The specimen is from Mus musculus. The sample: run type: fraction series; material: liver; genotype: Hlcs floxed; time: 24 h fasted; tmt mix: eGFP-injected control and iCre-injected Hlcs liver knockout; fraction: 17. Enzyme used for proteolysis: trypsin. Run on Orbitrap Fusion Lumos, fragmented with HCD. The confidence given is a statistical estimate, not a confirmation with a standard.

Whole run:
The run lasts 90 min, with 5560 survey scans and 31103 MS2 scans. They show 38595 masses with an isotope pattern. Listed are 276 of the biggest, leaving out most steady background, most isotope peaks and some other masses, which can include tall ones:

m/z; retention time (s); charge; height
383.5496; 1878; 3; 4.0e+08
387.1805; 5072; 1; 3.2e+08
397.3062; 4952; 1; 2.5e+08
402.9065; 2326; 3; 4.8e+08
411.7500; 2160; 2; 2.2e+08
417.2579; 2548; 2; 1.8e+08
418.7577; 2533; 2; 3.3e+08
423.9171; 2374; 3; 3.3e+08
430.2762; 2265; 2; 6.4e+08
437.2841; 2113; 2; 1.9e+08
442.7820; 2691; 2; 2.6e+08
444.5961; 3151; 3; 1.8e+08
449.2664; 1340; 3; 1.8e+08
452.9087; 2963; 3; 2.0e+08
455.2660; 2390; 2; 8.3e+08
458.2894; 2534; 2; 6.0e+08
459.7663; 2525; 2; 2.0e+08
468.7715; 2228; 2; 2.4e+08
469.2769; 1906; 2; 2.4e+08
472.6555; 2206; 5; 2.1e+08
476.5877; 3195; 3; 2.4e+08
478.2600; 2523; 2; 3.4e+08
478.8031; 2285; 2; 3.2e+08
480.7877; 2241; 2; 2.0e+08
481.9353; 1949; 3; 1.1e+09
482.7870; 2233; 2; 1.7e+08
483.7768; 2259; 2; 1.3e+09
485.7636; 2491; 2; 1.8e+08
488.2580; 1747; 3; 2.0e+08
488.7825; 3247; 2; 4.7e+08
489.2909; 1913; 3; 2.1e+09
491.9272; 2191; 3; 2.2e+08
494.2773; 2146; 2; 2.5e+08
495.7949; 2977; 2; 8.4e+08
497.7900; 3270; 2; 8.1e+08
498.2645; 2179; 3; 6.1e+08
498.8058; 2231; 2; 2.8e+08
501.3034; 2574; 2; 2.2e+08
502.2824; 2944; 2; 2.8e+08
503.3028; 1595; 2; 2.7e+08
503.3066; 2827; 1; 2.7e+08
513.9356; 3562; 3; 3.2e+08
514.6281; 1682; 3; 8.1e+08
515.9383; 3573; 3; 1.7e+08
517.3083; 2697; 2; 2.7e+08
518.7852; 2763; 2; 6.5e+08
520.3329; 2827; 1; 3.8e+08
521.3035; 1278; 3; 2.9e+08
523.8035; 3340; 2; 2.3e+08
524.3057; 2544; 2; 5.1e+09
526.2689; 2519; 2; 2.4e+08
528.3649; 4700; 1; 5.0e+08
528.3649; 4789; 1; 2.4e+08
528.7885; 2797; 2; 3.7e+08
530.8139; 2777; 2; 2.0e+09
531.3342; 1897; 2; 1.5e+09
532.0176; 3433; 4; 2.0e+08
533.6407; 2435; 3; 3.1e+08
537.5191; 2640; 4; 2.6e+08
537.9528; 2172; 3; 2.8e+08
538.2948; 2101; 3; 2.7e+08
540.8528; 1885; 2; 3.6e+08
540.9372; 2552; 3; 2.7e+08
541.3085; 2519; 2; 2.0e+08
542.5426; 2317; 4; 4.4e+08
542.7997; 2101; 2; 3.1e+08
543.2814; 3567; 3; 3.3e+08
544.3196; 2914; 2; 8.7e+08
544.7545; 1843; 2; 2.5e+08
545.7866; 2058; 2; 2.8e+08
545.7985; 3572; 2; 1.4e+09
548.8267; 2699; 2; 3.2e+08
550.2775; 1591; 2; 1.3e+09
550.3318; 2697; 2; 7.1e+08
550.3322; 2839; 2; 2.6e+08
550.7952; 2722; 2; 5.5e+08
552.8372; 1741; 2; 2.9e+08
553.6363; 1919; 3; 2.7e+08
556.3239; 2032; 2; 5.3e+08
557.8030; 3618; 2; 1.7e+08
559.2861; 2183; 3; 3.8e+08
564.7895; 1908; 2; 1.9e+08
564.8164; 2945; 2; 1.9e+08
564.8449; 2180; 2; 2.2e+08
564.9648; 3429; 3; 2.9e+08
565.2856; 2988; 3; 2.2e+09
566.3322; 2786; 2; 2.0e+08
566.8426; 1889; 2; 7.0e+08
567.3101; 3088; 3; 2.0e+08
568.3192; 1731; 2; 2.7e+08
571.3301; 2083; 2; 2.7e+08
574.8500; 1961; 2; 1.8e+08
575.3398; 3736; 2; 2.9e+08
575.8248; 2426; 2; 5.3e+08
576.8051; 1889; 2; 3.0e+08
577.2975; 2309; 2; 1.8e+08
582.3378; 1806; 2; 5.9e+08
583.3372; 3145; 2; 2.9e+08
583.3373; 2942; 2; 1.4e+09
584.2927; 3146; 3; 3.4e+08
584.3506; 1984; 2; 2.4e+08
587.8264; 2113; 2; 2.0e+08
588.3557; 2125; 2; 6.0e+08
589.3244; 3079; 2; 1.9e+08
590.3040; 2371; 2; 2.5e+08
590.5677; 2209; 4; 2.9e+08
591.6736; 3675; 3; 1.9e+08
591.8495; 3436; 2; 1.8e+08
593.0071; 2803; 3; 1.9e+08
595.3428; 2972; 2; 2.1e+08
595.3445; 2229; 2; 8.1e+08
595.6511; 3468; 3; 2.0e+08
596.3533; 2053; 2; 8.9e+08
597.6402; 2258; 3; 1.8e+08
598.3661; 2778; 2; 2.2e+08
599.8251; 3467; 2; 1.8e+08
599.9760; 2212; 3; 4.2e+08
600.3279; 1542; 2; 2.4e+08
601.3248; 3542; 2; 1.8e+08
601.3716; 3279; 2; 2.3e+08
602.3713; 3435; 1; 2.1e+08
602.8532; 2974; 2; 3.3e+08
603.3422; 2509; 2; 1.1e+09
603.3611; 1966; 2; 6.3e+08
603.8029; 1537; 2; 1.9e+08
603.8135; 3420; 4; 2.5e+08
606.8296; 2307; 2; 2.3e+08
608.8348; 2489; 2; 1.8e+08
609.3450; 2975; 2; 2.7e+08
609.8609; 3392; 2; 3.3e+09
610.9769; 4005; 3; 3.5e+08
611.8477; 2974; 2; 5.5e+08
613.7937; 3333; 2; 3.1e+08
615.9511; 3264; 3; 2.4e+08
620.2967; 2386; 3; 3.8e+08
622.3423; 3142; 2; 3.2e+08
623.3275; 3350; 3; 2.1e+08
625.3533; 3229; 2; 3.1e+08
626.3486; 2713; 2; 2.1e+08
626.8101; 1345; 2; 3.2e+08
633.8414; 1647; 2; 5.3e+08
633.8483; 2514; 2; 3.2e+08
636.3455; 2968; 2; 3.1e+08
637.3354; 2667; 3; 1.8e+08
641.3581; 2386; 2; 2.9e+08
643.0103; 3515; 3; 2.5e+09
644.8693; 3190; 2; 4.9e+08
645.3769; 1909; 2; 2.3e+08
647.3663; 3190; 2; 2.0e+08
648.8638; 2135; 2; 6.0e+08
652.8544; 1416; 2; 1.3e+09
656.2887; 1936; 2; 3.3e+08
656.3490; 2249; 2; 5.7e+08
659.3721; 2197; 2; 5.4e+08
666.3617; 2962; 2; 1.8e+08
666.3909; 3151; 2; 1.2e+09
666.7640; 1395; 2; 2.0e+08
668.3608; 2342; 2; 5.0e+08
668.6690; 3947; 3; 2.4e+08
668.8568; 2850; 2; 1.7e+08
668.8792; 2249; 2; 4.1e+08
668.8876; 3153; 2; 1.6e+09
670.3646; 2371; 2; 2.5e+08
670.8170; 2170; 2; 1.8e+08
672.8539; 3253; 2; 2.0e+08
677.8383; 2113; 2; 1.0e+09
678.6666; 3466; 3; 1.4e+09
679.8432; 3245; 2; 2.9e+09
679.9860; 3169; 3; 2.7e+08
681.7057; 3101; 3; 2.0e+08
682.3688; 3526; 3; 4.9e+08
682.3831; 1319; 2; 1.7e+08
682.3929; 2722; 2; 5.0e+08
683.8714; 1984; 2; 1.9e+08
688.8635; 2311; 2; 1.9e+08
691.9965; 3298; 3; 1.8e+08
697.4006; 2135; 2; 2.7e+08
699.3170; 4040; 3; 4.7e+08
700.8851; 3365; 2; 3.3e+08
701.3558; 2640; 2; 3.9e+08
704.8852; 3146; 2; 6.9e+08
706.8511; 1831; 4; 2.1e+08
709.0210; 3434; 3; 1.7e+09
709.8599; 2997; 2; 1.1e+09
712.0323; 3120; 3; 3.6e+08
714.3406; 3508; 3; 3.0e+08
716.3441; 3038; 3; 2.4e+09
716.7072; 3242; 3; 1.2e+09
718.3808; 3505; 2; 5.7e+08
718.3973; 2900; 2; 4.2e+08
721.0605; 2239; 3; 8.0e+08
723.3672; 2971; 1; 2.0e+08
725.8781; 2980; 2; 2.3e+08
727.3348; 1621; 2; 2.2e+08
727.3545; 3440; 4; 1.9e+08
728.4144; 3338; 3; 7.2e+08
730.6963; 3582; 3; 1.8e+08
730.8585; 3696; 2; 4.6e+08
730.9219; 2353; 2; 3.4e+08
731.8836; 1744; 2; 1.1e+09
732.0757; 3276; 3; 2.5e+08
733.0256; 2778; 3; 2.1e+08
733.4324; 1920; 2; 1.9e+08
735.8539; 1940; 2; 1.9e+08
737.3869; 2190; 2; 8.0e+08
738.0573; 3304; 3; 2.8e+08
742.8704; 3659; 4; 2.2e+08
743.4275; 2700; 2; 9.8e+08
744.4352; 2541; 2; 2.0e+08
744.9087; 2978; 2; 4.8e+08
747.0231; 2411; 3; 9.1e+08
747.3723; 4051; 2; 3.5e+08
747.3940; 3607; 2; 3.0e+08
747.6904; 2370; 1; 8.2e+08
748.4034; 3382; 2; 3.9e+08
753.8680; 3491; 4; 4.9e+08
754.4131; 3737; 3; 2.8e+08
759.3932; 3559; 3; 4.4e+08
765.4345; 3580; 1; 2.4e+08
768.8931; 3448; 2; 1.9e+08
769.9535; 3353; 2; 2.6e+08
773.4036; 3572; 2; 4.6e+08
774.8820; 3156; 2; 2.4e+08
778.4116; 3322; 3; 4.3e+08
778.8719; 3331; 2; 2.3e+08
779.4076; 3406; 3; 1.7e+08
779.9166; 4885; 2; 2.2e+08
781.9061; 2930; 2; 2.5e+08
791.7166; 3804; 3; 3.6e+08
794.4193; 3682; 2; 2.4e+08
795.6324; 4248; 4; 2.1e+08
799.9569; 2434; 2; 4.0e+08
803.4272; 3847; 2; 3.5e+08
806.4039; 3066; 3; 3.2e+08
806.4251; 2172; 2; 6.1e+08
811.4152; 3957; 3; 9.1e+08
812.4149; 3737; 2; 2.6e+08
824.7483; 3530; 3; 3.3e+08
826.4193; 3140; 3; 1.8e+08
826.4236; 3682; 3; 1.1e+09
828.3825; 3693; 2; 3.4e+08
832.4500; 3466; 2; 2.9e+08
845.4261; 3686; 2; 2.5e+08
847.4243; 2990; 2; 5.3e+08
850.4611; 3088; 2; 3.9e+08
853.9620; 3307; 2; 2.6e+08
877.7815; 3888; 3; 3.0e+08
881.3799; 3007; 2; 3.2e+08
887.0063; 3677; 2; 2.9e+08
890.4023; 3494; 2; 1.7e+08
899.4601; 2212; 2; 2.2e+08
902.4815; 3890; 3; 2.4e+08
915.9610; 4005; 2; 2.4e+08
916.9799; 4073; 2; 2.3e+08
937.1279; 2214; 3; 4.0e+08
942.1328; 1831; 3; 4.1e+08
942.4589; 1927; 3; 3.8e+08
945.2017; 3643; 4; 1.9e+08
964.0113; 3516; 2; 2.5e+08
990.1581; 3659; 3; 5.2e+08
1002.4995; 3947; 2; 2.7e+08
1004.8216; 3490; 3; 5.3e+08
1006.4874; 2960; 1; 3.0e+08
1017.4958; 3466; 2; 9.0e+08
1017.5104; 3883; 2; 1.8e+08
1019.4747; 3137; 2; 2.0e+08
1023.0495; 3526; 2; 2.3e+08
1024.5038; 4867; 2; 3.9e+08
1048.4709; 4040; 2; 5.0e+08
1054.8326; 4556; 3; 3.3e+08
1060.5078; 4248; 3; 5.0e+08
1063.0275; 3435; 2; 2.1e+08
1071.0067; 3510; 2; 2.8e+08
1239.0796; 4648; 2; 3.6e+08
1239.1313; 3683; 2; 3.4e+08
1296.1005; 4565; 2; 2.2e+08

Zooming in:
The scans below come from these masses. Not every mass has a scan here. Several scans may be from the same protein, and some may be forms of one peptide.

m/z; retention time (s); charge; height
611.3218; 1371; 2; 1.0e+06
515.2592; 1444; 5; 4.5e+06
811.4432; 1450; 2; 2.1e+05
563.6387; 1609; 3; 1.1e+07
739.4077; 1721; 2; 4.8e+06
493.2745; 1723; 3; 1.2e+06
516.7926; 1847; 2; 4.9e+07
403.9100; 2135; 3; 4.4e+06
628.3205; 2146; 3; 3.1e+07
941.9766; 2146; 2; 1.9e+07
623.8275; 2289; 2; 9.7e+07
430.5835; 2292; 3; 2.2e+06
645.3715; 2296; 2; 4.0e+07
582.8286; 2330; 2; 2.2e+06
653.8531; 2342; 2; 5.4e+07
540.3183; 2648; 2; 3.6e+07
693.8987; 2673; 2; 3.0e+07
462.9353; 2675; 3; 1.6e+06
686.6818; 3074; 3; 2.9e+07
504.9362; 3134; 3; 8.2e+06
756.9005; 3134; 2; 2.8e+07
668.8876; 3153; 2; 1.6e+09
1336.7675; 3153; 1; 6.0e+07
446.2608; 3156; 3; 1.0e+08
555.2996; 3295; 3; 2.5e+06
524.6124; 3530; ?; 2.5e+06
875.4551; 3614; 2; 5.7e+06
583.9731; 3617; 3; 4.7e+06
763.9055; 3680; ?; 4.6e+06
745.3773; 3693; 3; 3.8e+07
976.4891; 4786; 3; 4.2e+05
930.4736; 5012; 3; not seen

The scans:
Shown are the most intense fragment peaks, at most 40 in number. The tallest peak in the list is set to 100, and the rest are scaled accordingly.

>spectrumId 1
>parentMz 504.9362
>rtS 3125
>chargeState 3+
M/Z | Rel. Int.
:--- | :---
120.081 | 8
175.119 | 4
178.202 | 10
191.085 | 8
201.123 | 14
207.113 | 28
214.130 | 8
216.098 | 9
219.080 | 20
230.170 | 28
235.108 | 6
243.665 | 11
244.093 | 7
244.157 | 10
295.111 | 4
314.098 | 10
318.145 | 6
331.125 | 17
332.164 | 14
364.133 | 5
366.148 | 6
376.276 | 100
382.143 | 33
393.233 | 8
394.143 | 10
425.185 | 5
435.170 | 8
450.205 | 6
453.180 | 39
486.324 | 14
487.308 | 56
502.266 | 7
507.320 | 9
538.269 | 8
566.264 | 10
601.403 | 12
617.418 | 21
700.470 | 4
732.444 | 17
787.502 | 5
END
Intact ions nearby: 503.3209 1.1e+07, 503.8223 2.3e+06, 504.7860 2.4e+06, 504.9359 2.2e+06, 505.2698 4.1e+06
Fragment assignments:
- 376.28: y1
- 617.42: y3
- 732.44: y4
- 235.11: b2
- 382.14: b3
- 453.18: b4
- 566.26: b5
- 486.32: y2-H2O
- 487.31: y2-NH3
- 244.16: y2-NH3++
- 318.15: b3-CH4SO
- 364.13: b3-H2O
- 435.17: b4-H2O
- 502.27: b5-CH4SO
- 207.11: a2
- 425.19: a4
- 538.27: a5
- 191.09: int(M(ox)A-CO)
- 201.12: int(LS)
- 216.10: int(SQ)
- 219.08: int(M(ox)A)
- 244.09: int(QD)
- 295.11: int(FM(ox))
- 331.13: int(SQD)
- 332.16: int(M(ox)AL)
- 366.15: int(FM(ox)A)
- 120.08: Imm-F
- 230.17: intact tag
Ranking:
- SFM(ox)ALSQDIQK(tmt) (confidence 0.99)

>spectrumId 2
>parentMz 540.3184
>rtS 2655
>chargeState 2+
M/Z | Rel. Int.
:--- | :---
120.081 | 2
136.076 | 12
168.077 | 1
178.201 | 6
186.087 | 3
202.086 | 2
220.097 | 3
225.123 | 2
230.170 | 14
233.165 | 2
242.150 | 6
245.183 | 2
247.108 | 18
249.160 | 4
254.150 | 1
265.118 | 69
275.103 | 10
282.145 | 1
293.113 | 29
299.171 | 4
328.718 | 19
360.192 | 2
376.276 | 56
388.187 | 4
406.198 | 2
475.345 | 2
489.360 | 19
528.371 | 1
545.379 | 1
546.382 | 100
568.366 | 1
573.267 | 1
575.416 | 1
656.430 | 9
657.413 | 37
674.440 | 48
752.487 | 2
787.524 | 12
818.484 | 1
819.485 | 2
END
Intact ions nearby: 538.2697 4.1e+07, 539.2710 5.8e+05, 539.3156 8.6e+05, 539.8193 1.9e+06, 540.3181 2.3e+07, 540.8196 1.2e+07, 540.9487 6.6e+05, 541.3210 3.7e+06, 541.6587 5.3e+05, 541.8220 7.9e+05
Fragment assignments:
- 376.28: y1
- 489.36: y2
- 546.38: y3
- 674.44: y4
- 787.52: y5
- 293.11: b2
- 406.20: b3
- 528.37: y3-H2O
- 656.43: y4-H2O
- 657.41: y4-NH3
- 275.10: b2-H2O
- 388.19: b3-H2O
- 573.27: b5-H2O
- 265.12: a2
- 186.09: int(QG)
- 242.15: int(IQ)
- 299.17: int(IQG)
- 136.08: Imm-Y
- 230.17: intact tag
Ranking:
- EYIQGLK(tmt) (confidence 0.99)

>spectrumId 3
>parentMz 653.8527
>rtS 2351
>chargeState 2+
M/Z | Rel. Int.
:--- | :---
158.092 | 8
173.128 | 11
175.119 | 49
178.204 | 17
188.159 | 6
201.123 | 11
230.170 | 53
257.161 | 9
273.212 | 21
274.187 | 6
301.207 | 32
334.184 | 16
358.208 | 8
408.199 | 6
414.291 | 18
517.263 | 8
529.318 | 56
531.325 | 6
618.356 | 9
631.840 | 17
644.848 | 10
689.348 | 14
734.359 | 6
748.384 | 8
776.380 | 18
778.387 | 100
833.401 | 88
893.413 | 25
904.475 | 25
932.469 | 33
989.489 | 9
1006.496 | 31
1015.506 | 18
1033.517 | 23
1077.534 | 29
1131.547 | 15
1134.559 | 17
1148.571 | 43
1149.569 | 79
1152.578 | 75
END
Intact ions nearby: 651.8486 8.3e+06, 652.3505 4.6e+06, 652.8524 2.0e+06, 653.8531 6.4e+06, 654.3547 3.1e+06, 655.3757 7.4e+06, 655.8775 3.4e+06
Fragment assignments:
- 175.12: y1
- 274.19: y2
- 531.33: y5
- 618.36: y6
- 778.39: y7
- 893.41: y8
- 1006.50: y9
- 301.21: b1
- 414.29: b2
- 529.32: b3
- 689.35: b4
- 776.38: b5
- 833.40: b6
- 932.47: b7
- 1033.52: b8
- 158.09: y1-NH3
- 257.16: y2-NH3
- 358.21: y3-NH3
- 1015.51: b8-H2O
- 273.21: a1
- 748.38: a5
- 904.48: a7
- 644.85: precursor-H2O++
- 173.13: int(VT-CO)
- 201.12: int(VT)
- 230.17: intact tag
Ranking:
- (tmt)-ALDC(cam)SGVTVR (confidence 0.99)

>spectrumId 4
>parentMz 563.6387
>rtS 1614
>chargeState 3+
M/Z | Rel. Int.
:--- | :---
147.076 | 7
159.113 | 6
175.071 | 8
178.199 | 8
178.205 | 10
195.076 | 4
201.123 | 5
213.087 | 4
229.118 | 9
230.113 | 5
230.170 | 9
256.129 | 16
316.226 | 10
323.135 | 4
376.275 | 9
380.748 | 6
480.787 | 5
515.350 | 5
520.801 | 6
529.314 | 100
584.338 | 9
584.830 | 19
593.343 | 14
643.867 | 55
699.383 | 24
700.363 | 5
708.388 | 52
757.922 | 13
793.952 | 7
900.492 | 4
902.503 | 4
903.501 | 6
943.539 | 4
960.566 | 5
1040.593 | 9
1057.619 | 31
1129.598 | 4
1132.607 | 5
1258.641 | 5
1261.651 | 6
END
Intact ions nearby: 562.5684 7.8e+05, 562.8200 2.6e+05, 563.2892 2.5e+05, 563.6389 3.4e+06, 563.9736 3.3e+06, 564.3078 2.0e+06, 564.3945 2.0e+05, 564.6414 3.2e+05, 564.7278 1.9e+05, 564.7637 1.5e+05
Fragment assignments:
- 376.28: y1
- 316.23: y3++
- 380.75: y4++
- 960.57: y6
- 480.79: y6++
- 1057.62: y7
- 529.31: y7++
- 593.34: y8++
- 643.87: y9++
- 708.39: y10++
- 757.92: y11++
- 175.07: b2
- 515.35: y2-NH3
- 943.54: y6-NH3
- 1040.59: y7-NH3
- 520.80: y7-NH3++
- 584.34: y8-H2O++
- 584.83: y8-NH3++
- 699.38: y10-H2O++
- 256.13: b3-H2O
- 147.08: a2
- 201.12: int(VE-CO)
- 229.12: int(VE)
- 230.11: int(TQ)
- 230.17: intact tag
Ranking:
- SSVETQPAEEVRK(tmt) (confidence 0.99)

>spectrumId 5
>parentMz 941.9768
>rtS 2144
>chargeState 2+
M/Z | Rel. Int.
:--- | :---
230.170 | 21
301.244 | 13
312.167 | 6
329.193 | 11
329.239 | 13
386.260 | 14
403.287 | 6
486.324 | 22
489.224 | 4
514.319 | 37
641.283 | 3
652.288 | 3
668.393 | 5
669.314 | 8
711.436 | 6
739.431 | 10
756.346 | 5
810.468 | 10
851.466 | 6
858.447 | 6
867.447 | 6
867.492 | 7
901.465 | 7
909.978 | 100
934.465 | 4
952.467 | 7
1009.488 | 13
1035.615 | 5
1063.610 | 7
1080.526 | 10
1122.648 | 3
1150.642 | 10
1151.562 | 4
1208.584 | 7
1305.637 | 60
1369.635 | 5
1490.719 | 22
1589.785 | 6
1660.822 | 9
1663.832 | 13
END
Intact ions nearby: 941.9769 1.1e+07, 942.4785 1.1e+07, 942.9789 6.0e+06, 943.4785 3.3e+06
Fragment assignments:
- 329.19: y3
- 489.22: y4
- 1369.64: y14
- 329.24: b1
- 386.26: b2
- 514.32: b3
- 668.39: b5
- 739.43: b6
- 810.47: b7
- 867.49: b8
- 1063.61: b10
- 1150.64: b11
- 312.17: y3-NH3
- 669.31: y6-CH4SO
- 756.35: y7-CH4SO
- 952.47: y9-CH4SO
- 1009.49: y10-CH4SO
- 1080.53: y11-CH4SO
- 1151.56: y12-CH4SO
- 1208.58: y13-CH4SO
- 1305.64: y14-CH4SO
- 1490.72: y16-CH4SO
- 301.24: a1
- 486.32: a3
- 711.44: a6
- 1035.62: a10
- 1122.65: a11
- 909.98: precursor-CH4SO++
- 230.17: intact tag
Ranking:
- (tmt)-VGQPGAAGPVSPM(ox)C(cam)PGR (confidence 0.99)

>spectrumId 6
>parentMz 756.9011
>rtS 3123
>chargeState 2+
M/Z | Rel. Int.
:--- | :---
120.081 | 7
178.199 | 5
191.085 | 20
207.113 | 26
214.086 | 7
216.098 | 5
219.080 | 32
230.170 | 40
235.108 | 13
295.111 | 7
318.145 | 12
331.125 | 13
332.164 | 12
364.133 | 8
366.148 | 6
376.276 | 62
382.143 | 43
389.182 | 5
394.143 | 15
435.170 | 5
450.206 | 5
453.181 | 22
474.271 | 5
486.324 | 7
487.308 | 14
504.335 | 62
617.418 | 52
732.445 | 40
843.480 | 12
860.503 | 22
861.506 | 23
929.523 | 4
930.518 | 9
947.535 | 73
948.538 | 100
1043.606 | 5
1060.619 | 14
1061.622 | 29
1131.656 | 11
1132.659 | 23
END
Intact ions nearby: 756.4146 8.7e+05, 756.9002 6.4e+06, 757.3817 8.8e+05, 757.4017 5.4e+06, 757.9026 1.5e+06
Same neutral mass as scan 1, at another charge and at about the same time. Recurring here: that scan's b2, b3, b4, y1, y3 and y4.
Fragment assignments:
- 376.28: y1
- 504.34: y2
- 617.42: y3
- 732.45: y4
- 860.50: y5
- 947.54: y6
- 474.27: y6++
- 1060.62: y7
- 1131.66: y8
- 235.11: b2
- 382.14: b3
- 453.18: b4
- 486.32: y2-H2O
- 487.31: y2-NH3
- 843.48: y5-NH3
- 929.52: y6-H2O
- 318.15: b3-CH4SO
- 364.13: b3-H2O
- 389.18: b4-CH4SO
- 435.17: b4-H2O
- 207.11: a2
- 191.09: int(M(ox)A-CO)
- 216.10: int(SQ)
- 219.08: int(M(ox)A)
- 295.11: int(FM(ox))
- 331.13: int(SQD)
- 332.16: int(M(ox)AL)
- 366.15: int(FM(ox)A)
- 120.08: Imm-F
- 230.17: intact tag
- 861.51: y5 isotope
Ranking:
- SFM(ox)ALSQDIQK(tmt) (confidence 0.99)

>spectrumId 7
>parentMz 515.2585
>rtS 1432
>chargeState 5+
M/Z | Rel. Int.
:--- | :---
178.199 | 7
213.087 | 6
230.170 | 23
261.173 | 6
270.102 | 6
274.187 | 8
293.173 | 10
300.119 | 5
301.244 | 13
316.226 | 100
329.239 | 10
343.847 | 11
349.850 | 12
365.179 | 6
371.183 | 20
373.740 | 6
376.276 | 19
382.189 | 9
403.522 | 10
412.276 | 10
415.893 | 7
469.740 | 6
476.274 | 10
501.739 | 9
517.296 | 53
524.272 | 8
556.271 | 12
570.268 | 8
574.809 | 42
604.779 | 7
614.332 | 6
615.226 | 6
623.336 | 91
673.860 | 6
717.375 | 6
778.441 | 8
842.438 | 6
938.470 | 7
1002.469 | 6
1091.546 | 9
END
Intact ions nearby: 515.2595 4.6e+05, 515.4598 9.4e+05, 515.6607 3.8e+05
Fragment assignments:
- 376.28: y1
- 316.23: y3++
- 373.74: y4++
- 517.30: y7++
- 574.81: y8++
- 623.34: y9++
- 415.89: y9+++
- 673.86: y10++
- 717.38: y11++
- 524.27: y12+++
- 329.24: b1
- 476.27: b2
- 842.44: b5
- 1002.47: b6
- 501.74: b6++
- 570.27: b7++
- 614.33: y9-H2O++
- 412.28: b2-CH4SO
- 778.44: b5-CH4SO
- 938.47: b6-CH4SO
- 604.78: b8-H2O++
- 301.24: a1
- 213.09: int(PD)
- 300.12: int(PDS)
- 615.23: int(PDSAED)
- 230.17: intact tag
Ranking:
- (tmt)-VM(ox)HTQC(cam)HSTPDSAEDVRK(tmt) (confidence 0.99)

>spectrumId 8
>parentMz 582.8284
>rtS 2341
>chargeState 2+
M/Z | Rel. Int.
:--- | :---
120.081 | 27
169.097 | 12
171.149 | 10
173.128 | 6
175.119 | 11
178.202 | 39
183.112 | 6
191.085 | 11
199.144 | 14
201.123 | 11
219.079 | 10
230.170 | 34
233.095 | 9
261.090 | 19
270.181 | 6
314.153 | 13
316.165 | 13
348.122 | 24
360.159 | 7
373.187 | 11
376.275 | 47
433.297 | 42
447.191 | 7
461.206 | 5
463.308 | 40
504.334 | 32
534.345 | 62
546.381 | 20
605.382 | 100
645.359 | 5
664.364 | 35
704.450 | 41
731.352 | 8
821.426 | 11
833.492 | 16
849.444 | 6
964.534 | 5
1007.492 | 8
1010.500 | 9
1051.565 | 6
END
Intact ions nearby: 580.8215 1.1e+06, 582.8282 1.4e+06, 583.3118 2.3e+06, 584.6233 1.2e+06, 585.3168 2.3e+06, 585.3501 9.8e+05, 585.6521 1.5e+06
Fragment assignments:
- 376.28: y1
- 463.31: y2
- 534.35: y3
- 605.38: y4
- 704.45: y5
- 833.49: y6
- 964.53: y7
- 1051.57: y8
- 201.12: b2
- 461.21: b4
- 183.11: b2-H2O
- 314.15: b3-H2O
- 173.13: a2
- 191.09: int(SM-CO)
- 219.08: int(SM)
- 233.10: int(ME-CO)
- 261.09: int(ME)
- 348.12: int(SME)
- 360.16: int(MEV)
- 447.19: int(SMEV)
- 230.17: intact tag
Ranking:
- ISMEVAASK(tmt) (confidence 0.99)

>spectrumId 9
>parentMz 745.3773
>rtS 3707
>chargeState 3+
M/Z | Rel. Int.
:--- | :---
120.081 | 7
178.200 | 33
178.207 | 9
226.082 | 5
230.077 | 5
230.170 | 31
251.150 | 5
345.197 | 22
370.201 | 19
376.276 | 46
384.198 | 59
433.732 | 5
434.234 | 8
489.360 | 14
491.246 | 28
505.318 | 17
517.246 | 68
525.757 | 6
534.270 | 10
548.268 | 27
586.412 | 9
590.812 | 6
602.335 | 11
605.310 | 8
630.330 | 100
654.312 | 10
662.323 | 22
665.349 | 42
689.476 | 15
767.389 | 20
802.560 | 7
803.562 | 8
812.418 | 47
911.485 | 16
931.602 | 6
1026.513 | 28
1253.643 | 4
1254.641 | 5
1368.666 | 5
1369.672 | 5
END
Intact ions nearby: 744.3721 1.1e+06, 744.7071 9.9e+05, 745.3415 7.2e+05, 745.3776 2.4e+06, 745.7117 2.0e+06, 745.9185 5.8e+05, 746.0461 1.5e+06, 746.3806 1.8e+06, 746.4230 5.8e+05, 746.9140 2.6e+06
Fragment assignments:
- 376.28: y1
- 505.32: y2
- 665.35: y3
- 812.42: y4
- 911.49: y5
- 1026.51: y6
- 1253.64: y8
- 1368.67: y9
- 345.20: b1
- 517.25: b3
- 630.33: b4
- 767.39: b5
- 384.20: b5++
- 433.73: b6++
- 491.25: b7++
- 548.27: b8++
- 662.32: b10++
- 602.34: a4
- 230.08: int(DN)
- 251.15: int(LH)
- 120.08: Imm-F
- 230.17: intact tag
- 1254.64: y8 isotope
- 1369.67: y9 isotope
Ranking:
- (tmt)-N(deam)GDLHVDNIDVFC(cam)EK(tmt) (confidence 0.99)

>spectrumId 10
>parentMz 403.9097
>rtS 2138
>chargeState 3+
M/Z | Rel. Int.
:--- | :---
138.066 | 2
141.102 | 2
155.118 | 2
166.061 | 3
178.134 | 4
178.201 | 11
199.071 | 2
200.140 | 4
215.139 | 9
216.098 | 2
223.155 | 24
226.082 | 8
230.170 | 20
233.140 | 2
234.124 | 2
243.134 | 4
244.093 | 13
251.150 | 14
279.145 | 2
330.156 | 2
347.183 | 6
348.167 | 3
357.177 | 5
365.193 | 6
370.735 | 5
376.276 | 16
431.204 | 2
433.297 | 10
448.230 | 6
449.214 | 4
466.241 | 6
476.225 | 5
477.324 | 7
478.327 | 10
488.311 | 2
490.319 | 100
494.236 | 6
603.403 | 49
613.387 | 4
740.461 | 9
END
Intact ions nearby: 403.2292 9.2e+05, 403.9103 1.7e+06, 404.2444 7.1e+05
Fragment assignments:
- 376.28: y1
- 433.30: y2
- 490.32: y3
- 603.40: y4
- 740.46: y5
- 370.74: y5++
- 243.13: b2
- 357.18: b3
- 215.14: a2
- 216.10: int(EN-CO)
- 223.16: int(IH-CO)
- 226.08: int(EN-H2O)
- 244.09: int(EN)
- 251.15: int(IH)
- 365.19: int(NIH)
- 494.24: int(ENIH)
- 230.17: intact tag
Ranking:
- IENIHIGGK(tmt) (confidence 0.99)

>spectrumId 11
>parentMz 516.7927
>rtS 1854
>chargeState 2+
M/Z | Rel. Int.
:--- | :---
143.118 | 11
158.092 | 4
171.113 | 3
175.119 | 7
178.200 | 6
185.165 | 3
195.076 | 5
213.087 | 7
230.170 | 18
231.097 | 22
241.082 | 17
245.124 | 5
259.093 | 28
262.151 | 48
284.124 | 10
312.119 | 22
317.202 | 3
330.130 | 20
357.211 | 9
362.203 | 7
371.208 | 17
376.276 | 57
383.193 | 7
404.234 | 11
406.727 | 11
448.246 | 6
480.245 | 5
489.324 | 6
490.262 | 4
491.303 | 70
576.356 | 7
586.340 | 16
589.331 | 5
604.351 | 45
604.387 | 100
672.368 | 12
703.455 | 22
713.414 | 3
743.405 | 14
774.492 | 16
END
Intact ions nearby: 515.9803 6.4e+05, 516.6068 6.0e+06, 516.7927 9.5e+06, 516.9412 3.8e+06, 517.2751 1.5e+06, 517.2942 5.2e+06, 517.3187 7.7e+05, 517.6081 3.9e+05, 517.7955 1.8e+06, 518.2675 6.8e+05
Fragment assignments:
- 376.28: y1
- 491.30: y2
- 604.39: y3
- 703.46: y4
- 774.49: y5
- 259.09: b2
- 330.13: b3
- 241.08: b2-H2O
- 312.12: b3-H2O
- 231.10: a2
- 143.12: int(AV-CO)
- 171.11: int(AV)
- 230.17: intact tag
Ranking:
- EEAVIDK(tmt) (confidence 0.98)

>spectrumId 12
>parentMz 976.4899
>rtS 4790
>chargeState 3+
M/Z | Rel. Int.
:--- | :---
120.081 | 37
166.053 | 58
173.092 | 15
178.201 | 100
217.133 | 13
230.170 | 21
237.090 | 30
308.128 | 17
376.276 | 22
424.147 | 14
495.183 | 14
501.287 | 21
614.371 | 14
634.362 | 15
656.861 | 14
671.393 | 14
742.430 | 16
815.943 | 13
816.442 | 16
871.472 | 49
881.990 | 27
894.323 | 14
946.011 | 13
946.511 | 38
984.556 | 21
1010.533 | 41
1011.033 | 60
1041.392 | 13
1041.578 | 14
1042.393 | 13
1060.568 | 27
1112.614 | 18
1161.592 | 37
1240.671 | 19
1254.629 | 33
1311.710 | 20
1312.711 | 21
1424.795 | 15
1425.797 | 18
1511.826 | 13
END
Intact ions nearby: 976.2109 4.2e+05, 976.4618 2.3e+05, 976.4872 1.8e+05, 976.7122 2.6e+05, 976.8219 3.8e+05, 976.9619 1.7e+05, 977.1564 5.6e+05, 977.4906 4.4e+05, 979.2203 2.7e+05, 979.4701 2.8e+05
Fragment assignments:
- 166.05: y1
- 237.09: y2
- 308.13: y3
- 501.29: b3
- 614.37: b4
- 671.39: b5
- 742.43: b6
- 871.47: b7
- 984.56: b8
- 1041.58: b9
- 1112.61: b10
- 1240.67: b11
- 1311.71: b12
- 1424.80: b13
- 1511.83: b14
- 946.01: b17++
- 1010.53: b18++
- 173.09: y2-CH4SO
- 815.94: b15-H2O++
- 230.17: intact tag
- 816.44: b15-H2O++ isotope
- 1011.03: b18++ isotope
- 1312.71: b12 isotope
- 1425.80: b13 isotope
Ranking:
- (tmt)-AAELGAELGAQAISHLEEVSDEGIAAM(ox) (confidence 0.99)

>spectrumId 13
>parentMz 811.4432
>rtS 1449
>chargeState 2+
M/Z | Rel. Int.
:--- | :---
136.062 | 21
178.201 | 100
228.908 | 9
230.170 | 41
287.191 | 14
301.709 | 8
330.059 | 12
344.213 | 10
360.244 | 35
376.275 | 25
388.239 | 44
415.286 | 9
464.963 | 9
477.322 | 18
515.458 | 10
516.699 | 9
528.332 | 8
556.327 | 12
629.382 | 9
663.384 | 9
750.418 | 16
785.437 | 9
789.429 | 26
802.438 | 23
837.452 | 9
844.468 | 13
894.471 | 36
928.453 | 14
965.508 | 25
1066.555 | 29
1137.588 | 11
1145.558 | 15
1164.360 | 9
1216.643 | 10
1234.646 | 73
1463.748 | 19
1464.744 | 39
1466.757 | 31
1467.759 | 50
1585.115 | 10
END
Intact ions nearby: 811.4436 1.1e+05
Fragment assignments:
- 376.28: y1
- 477.32: y2
- 663.38: y4
- 750.42: y5
- 837.45: y6
- 894.47: y7
- 965.51: y8
- 1066.56: y9
- 1137.59: y10
- 1234.65: y11
- 287.19: b1
- 388.24: b2
- 556.33: b4
- 785.44: b7
- 1145.56: b11
- 1216.64: y11-H2O
- 360.24: a2
- 528.33: a4
- 802.44: precursor-H2O++
- 230.17: intact tag
Ranking:
- (tmt)-GTPATAGSSGETK(tmt) (confidence 0.99)

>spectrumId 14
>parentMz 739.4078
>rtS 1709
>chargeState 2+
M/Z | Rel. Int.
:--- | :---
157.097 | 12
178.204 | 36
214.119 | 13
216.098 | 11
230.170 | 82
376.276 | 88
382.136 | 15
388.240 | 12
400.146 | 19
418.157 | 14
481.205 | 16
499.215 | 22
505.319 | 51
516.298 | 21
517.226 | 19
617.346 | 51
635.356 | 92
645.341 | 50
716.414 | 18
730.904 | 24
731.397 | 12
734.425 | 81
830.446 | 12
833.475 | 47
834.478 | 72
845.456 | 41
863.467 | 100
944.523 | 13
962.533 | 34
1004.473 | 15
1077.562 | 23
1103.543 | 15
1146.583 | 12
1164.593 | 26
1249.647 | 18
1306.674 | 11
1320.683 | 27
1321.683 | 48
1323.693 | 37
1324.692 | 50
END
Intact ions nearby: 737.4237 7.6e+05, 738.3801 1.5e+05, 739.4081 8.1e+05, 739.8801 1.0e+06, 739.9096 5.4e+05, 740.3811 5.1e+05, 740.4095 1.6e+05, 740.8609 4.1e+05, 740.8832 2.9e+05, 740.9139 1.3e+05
Fragment assignments:
- 376.28: y1
- 833.48: y5
- 388.24: b2
- 516.30: b3
- 645.34: b4
- 617.35: a4
- 230.17: intact tag
Ranking:
- (tmt)-GTQEPC(cam)TVK(tmt) (confidence 0.98)

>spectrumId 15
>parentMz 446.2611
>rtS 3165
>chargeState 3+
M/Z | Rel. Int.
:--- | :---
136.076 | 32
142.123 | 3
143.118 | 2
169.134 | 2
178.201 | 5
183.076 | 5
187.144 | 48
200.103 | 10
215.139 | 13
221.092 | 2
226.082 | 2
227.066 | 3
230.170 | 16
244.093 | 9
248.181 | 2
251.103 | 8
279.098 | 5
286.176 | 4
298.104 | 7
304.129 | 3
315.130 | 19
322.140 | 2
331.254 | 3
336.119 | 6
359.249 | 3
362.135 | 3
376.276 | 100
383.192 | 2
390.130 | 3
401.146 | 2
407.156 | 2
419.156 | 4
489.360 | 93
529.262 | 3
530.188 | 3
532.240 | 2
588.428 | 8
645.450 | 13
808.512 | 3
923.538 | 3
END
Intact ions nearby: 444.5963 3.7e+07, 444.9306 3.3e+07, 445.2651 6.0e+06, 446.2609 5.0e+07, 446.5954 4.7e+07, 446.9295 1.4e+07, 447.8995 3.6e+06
Fragment assignments:
- 376.28: y1
- 489.36: y2
- 588.43: y3
- 645.45: y4
- 808.51: y5
- 923.54: y6
- 215.14: b2
- 286.18: b3
- 529.26: b5
- 359.25: y1-NH3
- 187.14: a2
- 200.10: int(AQ)
- 221.09: int(YG)
- 244.09: int(QD)
- 251.10: int(DY-CO)
- 279.10: int(DY)
- 315.13: int(AQD)
- 336.12: int(DYG)
- 407.16: int(QDY)
- 136.08: Imm-Y
- 230.17: intact tag
Ranking:
- TIAQDYGVLK(tmt) (confidence 0.99)

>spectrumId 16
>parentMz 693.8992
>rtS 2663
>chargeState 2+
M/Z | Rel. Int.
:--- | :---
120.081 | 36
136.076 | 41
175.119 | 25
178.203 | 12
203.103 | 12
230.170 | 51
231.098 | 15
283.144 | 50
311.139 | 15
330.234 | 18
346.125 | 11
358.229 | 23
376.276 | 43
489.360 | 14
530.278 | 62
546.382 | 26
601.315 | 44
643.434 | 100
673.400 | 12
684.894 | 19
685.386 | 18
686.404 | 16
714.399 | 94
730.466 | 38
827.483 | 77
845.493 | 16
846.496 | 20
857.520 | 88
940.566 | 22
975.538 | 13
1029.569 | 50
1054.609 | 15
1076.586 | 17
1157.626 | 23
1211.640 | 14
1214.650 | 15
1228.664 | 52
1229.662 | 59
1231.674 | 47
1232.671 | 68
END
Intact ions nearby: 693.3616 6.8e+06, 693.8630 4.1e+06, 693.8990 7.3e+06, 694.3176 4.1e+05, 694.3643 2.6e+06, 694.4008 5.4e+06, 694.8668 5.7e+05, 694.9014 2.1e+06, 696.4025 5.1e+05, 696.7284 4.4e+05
Fragment assignments:
- 175.12: y1
- 673.40: y6
- 857.52: y8
- 1029.57: y10
- 358.23: b1
- 530.28: b3
- 601.32: b4
- 714.40: b5
- 827.48: b6
- 940.57: b7
- 1054.61: b8
- 330.23: a1
- 686.40: a5
- 684.89: precursor-H2O++
- 685.39: precursor-NH3++
- 230.17: intact tag
Ranking:
- (tmt)-QGDAIIINASR (confidence 0.99)

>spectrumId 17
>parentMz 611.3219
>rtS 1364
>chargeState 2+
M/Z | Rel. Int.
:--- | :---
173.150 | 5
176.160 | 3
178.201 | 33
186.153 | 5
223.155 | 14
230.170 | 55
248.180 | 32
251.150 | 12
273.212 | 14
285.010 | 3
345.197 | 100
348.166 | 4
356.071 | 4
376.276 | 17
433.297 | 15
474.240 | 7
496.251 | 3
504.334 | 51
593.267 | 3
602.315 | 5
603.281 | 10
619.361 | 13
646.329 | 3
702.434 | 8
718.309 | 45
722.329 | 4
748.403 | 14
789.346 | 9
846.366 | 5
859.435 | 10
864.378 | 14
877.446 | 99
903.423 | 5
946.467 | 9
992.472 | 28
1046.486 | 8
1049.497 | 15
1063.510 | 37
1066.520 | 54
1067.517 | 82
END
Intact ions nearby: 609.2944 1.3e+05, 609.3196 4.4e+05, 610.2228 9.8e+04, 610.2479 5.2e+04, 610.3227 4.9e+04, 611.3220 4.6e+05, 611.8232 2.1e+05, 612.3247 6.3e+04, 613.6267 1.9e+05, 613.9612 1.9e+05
Fragment assignments:
- 376.28: y1
- 433.30: y2
- 504.33: y3
- 619.36: y4
- 748.40: y5
- 877.45: y6
- 345.20: b1
- 474.24: b2
- 603.28: b3
- 718.31: b4
- 789.35: b5
- 846.37: b6
- 859.44: y6-H2O
- 602.32: precursor-H2O++
- 230.17: intact tag
Ranking:
- (tmt)-N(deam)EEDAGK(tmt) (confidence 0.99)

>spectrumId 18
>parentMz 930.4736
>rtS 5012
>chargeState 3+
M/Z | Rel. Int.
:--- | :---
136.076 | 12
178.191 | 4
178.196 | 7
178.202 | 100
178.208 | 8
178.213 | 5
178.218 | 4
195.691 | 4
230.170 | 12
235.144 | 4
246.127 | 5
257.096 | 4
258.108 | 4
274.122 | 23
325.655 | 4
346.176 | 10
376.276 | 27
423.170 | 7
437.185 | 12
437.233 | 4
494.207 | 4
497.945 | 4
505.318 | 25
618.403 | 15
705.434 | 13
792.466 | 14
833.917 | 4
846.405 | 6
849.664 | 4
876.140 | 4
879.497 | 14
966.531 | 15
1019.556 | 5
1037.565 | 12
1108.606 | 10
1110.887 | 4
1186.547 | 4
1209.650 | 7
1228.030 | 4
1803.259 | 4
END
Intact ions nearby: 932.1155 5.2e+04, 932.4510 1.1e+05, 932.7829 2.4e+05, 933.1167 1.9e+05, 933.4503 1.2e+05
Fragment assignments: nothing assigned
Ranking: none found

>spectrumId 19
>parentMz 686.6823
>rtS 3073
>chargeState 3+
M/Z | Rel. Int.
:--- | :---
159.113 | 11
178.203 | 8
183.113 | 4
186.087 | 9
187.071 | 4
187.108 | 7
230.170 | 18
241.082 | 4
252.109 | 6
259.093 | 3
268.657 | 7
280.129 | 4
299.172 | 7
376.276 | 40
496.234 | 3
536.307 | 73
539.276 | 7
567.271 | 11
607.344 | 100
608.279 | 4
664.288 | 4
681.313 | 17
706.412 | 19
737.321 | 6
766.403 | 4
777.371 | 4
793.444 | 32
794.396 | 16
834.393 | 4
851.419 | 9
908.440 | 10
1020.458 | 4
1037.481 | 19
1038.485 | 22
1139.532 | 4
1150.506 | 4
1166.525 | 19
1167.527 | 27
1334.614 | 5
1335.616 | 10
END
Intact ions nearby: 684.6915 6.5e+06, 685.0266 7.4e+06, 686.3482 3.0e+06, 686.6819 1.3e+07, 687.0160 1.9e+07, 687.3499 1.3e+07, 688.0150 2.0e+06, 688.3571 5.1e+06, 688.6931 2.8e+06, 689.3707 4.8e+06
Fragment assignments:
- 376.28: y1
- 536.31: y2
- 268.66: y2++
- 607.34: y3
- 706.41: y4
- 793.44: y5
- 186.09: b2
- 299.17: b3
- 567.27: b5
- 681.31: b6
- 794.40: b7
- 851.42: b8
- 908.44: b9
- 1037.48: b10
- 1166.53: b11
- 664.29: b6-NH3
- 777.37: b7-NH3
- 834.39: b8-NH3
- 1020.46: b10-NH3
- 1334.61: b13-H2O
- 539.28: a5
- 766.40: a7
- 159.11: int(VS-CO)
- 187.07: int(GE)
- 187.11: int(VS)
- 241.08: int(EE-H2O)
- 252.11: int(HN)
- 259.09: int(EE)
- 496.23: int(NLMH)
- 230.17: intact tag
- 1038.49: b10 isotope
- 1167.53: b11 isotope
Ranking:
- ANLMHNLGGEEVSVAC(cam)K(tmt) (confidence 0.99)

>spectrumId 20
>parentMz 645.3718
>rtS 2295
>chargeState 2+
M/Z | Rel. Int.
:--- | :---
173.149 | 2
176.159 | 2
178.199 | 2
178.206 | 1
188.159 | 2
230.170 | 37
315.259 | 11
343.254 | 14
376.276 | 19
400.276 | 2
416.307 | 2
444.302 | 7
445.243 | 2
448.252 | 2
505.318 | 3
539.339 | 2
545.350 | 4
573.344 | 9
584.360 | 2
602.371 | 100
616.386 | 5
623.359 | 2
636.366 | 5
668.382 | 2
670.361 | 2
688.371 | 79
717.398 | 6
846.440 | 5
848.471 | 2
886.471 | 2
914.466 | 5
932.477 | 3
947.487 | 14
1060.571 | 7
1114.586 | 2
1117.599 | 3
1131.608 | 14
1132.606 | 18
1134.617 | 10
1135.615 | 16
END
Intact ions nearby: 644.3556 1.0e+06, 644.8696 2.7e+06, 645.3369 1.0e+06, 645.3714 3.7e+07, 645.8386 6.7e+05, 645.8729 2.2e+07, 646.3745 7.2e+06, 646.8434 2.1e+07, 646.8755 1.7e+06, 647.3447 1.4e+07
Fragment assignments:
- 376.28: y1
- 505.32: y2
- 602.37: y3
- 717.40: y4
- 846.44: y5
- 947.49: y6
- 343.25: b1
- 444.30: b2
- 573.34: b3
- 688.37: b4
- 914.47: b6
- 584.36: y3-H2O
- 670.36: b4-H2O
- 315.26: a1
- 416.31: a2
- 545.35: a3
- 886.47: a6
- 636.37: precursor-H2O++
- 230.17: intact tag
Ranking:
- (tmt)-LTEDPEK(tmt) (confidence 0.99)

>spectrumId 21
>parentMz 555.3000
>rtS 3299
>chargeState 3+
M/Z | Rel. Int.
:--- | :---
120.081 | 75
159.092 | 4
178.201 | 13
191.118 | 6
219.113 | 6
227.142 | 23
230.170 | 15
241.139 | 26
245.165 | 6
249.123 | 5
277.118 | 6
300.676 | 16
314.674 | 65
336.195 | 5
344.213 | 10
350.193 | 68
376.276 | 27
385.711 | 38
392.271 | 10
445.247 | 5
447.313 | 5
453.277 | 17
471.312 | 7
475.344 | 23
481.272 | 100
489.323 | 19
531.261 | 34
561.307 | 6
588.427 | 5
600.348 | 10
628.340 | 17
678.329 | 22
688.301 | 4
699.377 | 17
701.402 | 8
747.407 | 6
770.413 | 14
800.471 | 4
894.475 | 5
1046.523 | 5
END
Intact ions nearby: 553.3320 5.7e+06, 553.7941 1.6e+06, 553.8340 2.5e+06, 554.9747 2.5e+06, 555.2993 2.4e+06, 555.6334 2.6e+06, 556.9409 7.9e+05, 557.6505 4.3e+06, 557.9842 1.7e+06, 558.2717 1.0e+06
Fragment assignments:
- 376.28: y1
- 489.32: y2
- 245.17: y2++
- 747.41: y4
- 894.48: y5
- 344.21: b2
- 481.27: b3
- 241.14: b3++
- 628.34: b4
- 314.67: b4++
- 699.38: b5
- 350.19: b5++
- 770.41: b6
- 385.71: b6++
- 1046.52: b8
- 471.31: y2-H2O
- 453.28: a3
- 600.35: a4
- 191.12: int(FA-CO)
- 219.11: int(FA)
- 249.12: int(FE-CO)
- 277.12: int(FE)
- 120.08: Imm-F
- 230.17: intact tag
Ranking:
- (tmt)-GGHFAAFEEP(ox)K(tmt) (confidence 0.90)

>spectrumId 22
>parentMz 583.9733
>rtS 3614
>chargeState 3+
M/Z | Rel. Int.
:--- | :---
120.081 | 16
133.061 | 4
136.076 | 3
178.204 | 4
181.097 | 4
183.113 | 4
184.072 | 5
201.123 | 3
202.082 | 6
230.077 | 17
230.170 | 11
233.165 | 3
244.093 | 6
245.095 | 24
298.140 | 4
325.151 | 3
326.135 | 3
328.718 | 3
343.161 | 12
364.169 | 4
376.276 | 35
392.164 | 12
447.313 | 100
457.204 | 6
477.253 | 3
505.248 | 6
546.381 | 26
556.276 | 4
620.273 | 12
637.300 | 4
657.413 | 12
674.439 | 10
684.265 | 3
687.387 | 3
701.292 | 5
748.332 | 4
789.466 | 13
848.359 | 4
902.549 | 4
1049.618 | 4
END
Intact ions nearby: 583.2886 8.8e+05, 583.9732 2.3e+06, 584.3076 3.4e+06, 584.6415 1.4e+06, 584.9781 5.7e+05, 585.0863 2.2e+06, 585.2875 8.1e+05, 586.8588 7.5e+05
Fragment assignments:
- 376.28: y1
- 447.31: y2
- 546.38: y3
- 674.44: y4
- 789.47: y5
- 902.55: y6
- 1049.62: y7
- 230.08: b2
- 343.16: b3
- 457.20: b4
- 701.29: b6
- 848.36: b7
- 657.41: y4-NH3
- 325.15: b3-H2O
- 326.14: b3-NH3
- 684.27: b6-NH3
- 202.08: a2
- 244.09: int(DQ)
- 245.10: int(PM(ox))
- 392.16: int(PM(ox)F)
- 505.25: int(PM(ox)FL)
- 620.27: int(PM(ox)FLD)
- 748.33: int(PM(ox)FLDQ)
- 120.08: Imm-F
- 230.17: intact tag
Ranking:
- NDLNPM(ox)FLDQVAK(tmt) (confidence 0.95)

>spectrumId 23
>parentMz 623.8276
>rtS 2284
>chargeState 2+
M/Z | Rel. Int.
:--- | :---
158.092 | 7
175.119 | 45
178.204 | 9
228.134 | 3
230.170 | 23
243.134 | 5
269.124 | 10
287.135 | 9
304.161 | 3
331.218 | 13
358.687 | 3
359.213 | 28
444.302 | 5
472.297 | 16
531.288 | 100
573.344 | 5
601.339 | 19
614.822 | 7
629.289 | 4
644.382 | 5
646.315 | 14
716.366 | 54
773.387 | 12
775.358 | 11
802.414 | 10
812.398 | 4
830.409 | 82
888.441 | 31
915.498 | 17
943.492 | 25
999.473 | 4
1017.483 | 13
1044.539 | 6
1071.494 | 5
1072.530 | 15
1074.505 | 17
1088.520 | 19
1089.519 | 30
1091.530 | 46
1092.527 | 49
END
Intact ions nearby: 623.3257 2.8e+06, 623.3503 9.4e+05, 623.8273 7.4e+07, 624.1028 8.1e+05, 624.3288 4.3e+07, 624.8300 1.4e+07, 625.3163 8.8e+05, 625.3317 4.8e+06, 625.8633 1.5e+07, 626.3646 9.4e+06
Fragment assignments:
- 175.12: y1
- 304.16: y2
- 531.29: y5
- 646.32: y6
- 775.36: y7
- 888.44: y8
- 359.21: b1
- 472.30: b2
- 601.34: b3
- 716.37: b4
- 773.39: b5
- 830.41: b6
- 943.49: b7
- 1072.53: b8
- 158.09: y1-NH3
- 287.14: y2-NH3
- 629.29: y6-NH3
- 812.40: b6-H2O
- 331.22: a1
- 444.30: a2
- 573.34: a3
- 802.41: a6
- 915.50: a7
- 1044.54: a8
- 614.82: precursor-H2O++
- 228.13: int(GGL)
- 243.13: int(LE)
- 230.17: intact tag
Ranking:
- (tmt)-ELEDGGLER (confidence 0.99)

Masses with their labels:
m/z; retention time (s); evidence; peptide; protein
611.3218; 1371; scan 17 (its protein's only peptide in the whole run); (tmt)-N(deam)EEDAGK(tmt); Hnrnpab (rests on one peptide)
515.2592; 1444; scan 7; (tmt)-VM(ox)HTQC(cam)HSTPDSAEDVRK(tmt); Ahsg
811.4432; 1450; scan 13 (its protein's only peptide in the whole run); (tmt)-GTPATAGSSGETK(tmt); Rfc4 (rests on one peptide)
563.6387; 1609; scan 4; SSVETQPAEEVRK(tmt); Epb41l2
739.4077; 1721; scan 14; (tmt)-GTQEPC(cam)TVK(tmt); Naprt
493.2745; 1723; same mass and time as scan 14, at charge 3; (tmt)-GTQEPC(cam)TVK(tmt); Naprt
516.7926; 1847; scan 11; EEAVIDK(tmt); Retsat (or a close relative)
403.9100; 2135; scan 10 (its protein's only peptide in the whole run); IENIHIGGK(tmt); Ap3b1 (rests on one peptide)
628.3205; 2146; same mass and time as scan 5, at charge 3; (tmt)-VGQPGAAGPVSPM(ox)C(cam)PGR; Ahsg
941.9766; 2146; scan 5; (tmt)-VGQPGAAGPVSPM(ox)C(cam)PGR; Ahsg
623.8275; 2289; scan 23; (tmt)-ELEDGGLER; Ephx1
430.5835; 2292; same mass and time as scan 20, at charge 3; (tmt)-LTEDPEK(tmt); Naprt
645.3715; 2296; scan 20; (tmt)-LTEDPEK(tmt); Naprt
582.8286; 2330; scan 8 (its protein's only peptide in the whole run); ISMEVAASK(tmt); Agpat3 (rests on one peptide)
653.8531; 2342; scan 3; (tmt)-ALDC(cam)SGVTVR; Naprt
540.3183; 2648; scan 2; EYIQGLK(tmt); Retsat
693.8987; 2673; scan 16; (tmt)-QGDAIIINASR; Amdhd1
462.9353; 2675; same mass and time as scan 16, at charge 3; (tmt)-QGDAIIINASR; Amdhd1
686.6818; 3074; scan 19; ANLMHNLGGEEVSVAC(cam)K(tmt); Ahsg
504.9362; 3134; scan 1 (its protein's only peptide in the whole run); SFM(ox)ALSQDIQK(tmt); Caprin1 (rests on one peptide)
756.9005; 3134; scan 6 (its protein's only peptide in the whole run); SFM(ox)ALSQDIQK(tmt); Caprin1 (rests on one peptide)
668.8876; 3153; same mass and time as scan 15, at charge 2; TIAQDYGVLK(tmt); Prdx1
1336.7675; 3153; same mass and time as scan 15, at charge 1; TIAQDYGVLK(tmt); Prdx1
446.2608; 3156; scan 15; TIAQDYGVLK(tmt); Prdx1
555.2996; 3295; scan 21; (tmt)-GGHFAAFEEP(ox)K(tmt); Ephx1
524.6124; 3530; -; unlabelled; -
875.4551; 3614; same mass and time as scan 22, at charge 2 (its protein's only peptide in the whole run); NDLNPM(ox)FLDQVAK(tmt); Plaa (rests on one peptide)
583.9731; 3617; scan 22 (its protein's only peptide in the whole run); NDLNPM(ox)FLDQVAK(tmt); Plaa (rests on one peptide)
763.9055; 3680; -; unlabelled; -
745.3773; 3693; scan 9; (tmt)-N(deam)GDLHVDNIDVFC(cam)EK(tmt); Amdhd1
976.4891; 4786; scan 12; (tmt)-AAELGAELGAQAISHLEEVSDEGIAAM(ox); Amdhd1
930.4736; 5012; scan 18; unlabelled; -

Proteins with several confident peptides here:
- Scans 2 and 11: 2 peptides of All-trans-retinol 13,14-reductase (Retsat, Q64FW2). These scans cover residues 174-180 and 186-192 of its 609 residues. 1 of the peptides could also come from a close relative.
- Scans 3, 14 and 20: 3 peptides of Nicotinate phosphoribosyltransferase (Naprt, Q8CC86). These scans cover residues 98-107, 408-414 and 458-466 of its 538 residues.
- Scans 5, 7 and 19: 3 peptides of Alpha-2-HS-glycoprotein (Ahsg, P29699). These scans cover residues 127-144, 232-248 and 323-339 of its 345 residues.
- Scans 9, 12 and 16: 3 peptides of Probable imidazolonepropionase (Amdhd1, Q9DBA8). These scans cover residues 221-235, 269-295 and 388-398 of its 426 residues.
- Scans 21 and 23: 2 peptides of Epoxide hydrolase 1 (Ephx1, Q9D379). These scans cover residues 339-347 and 429-439 of its 455 residues.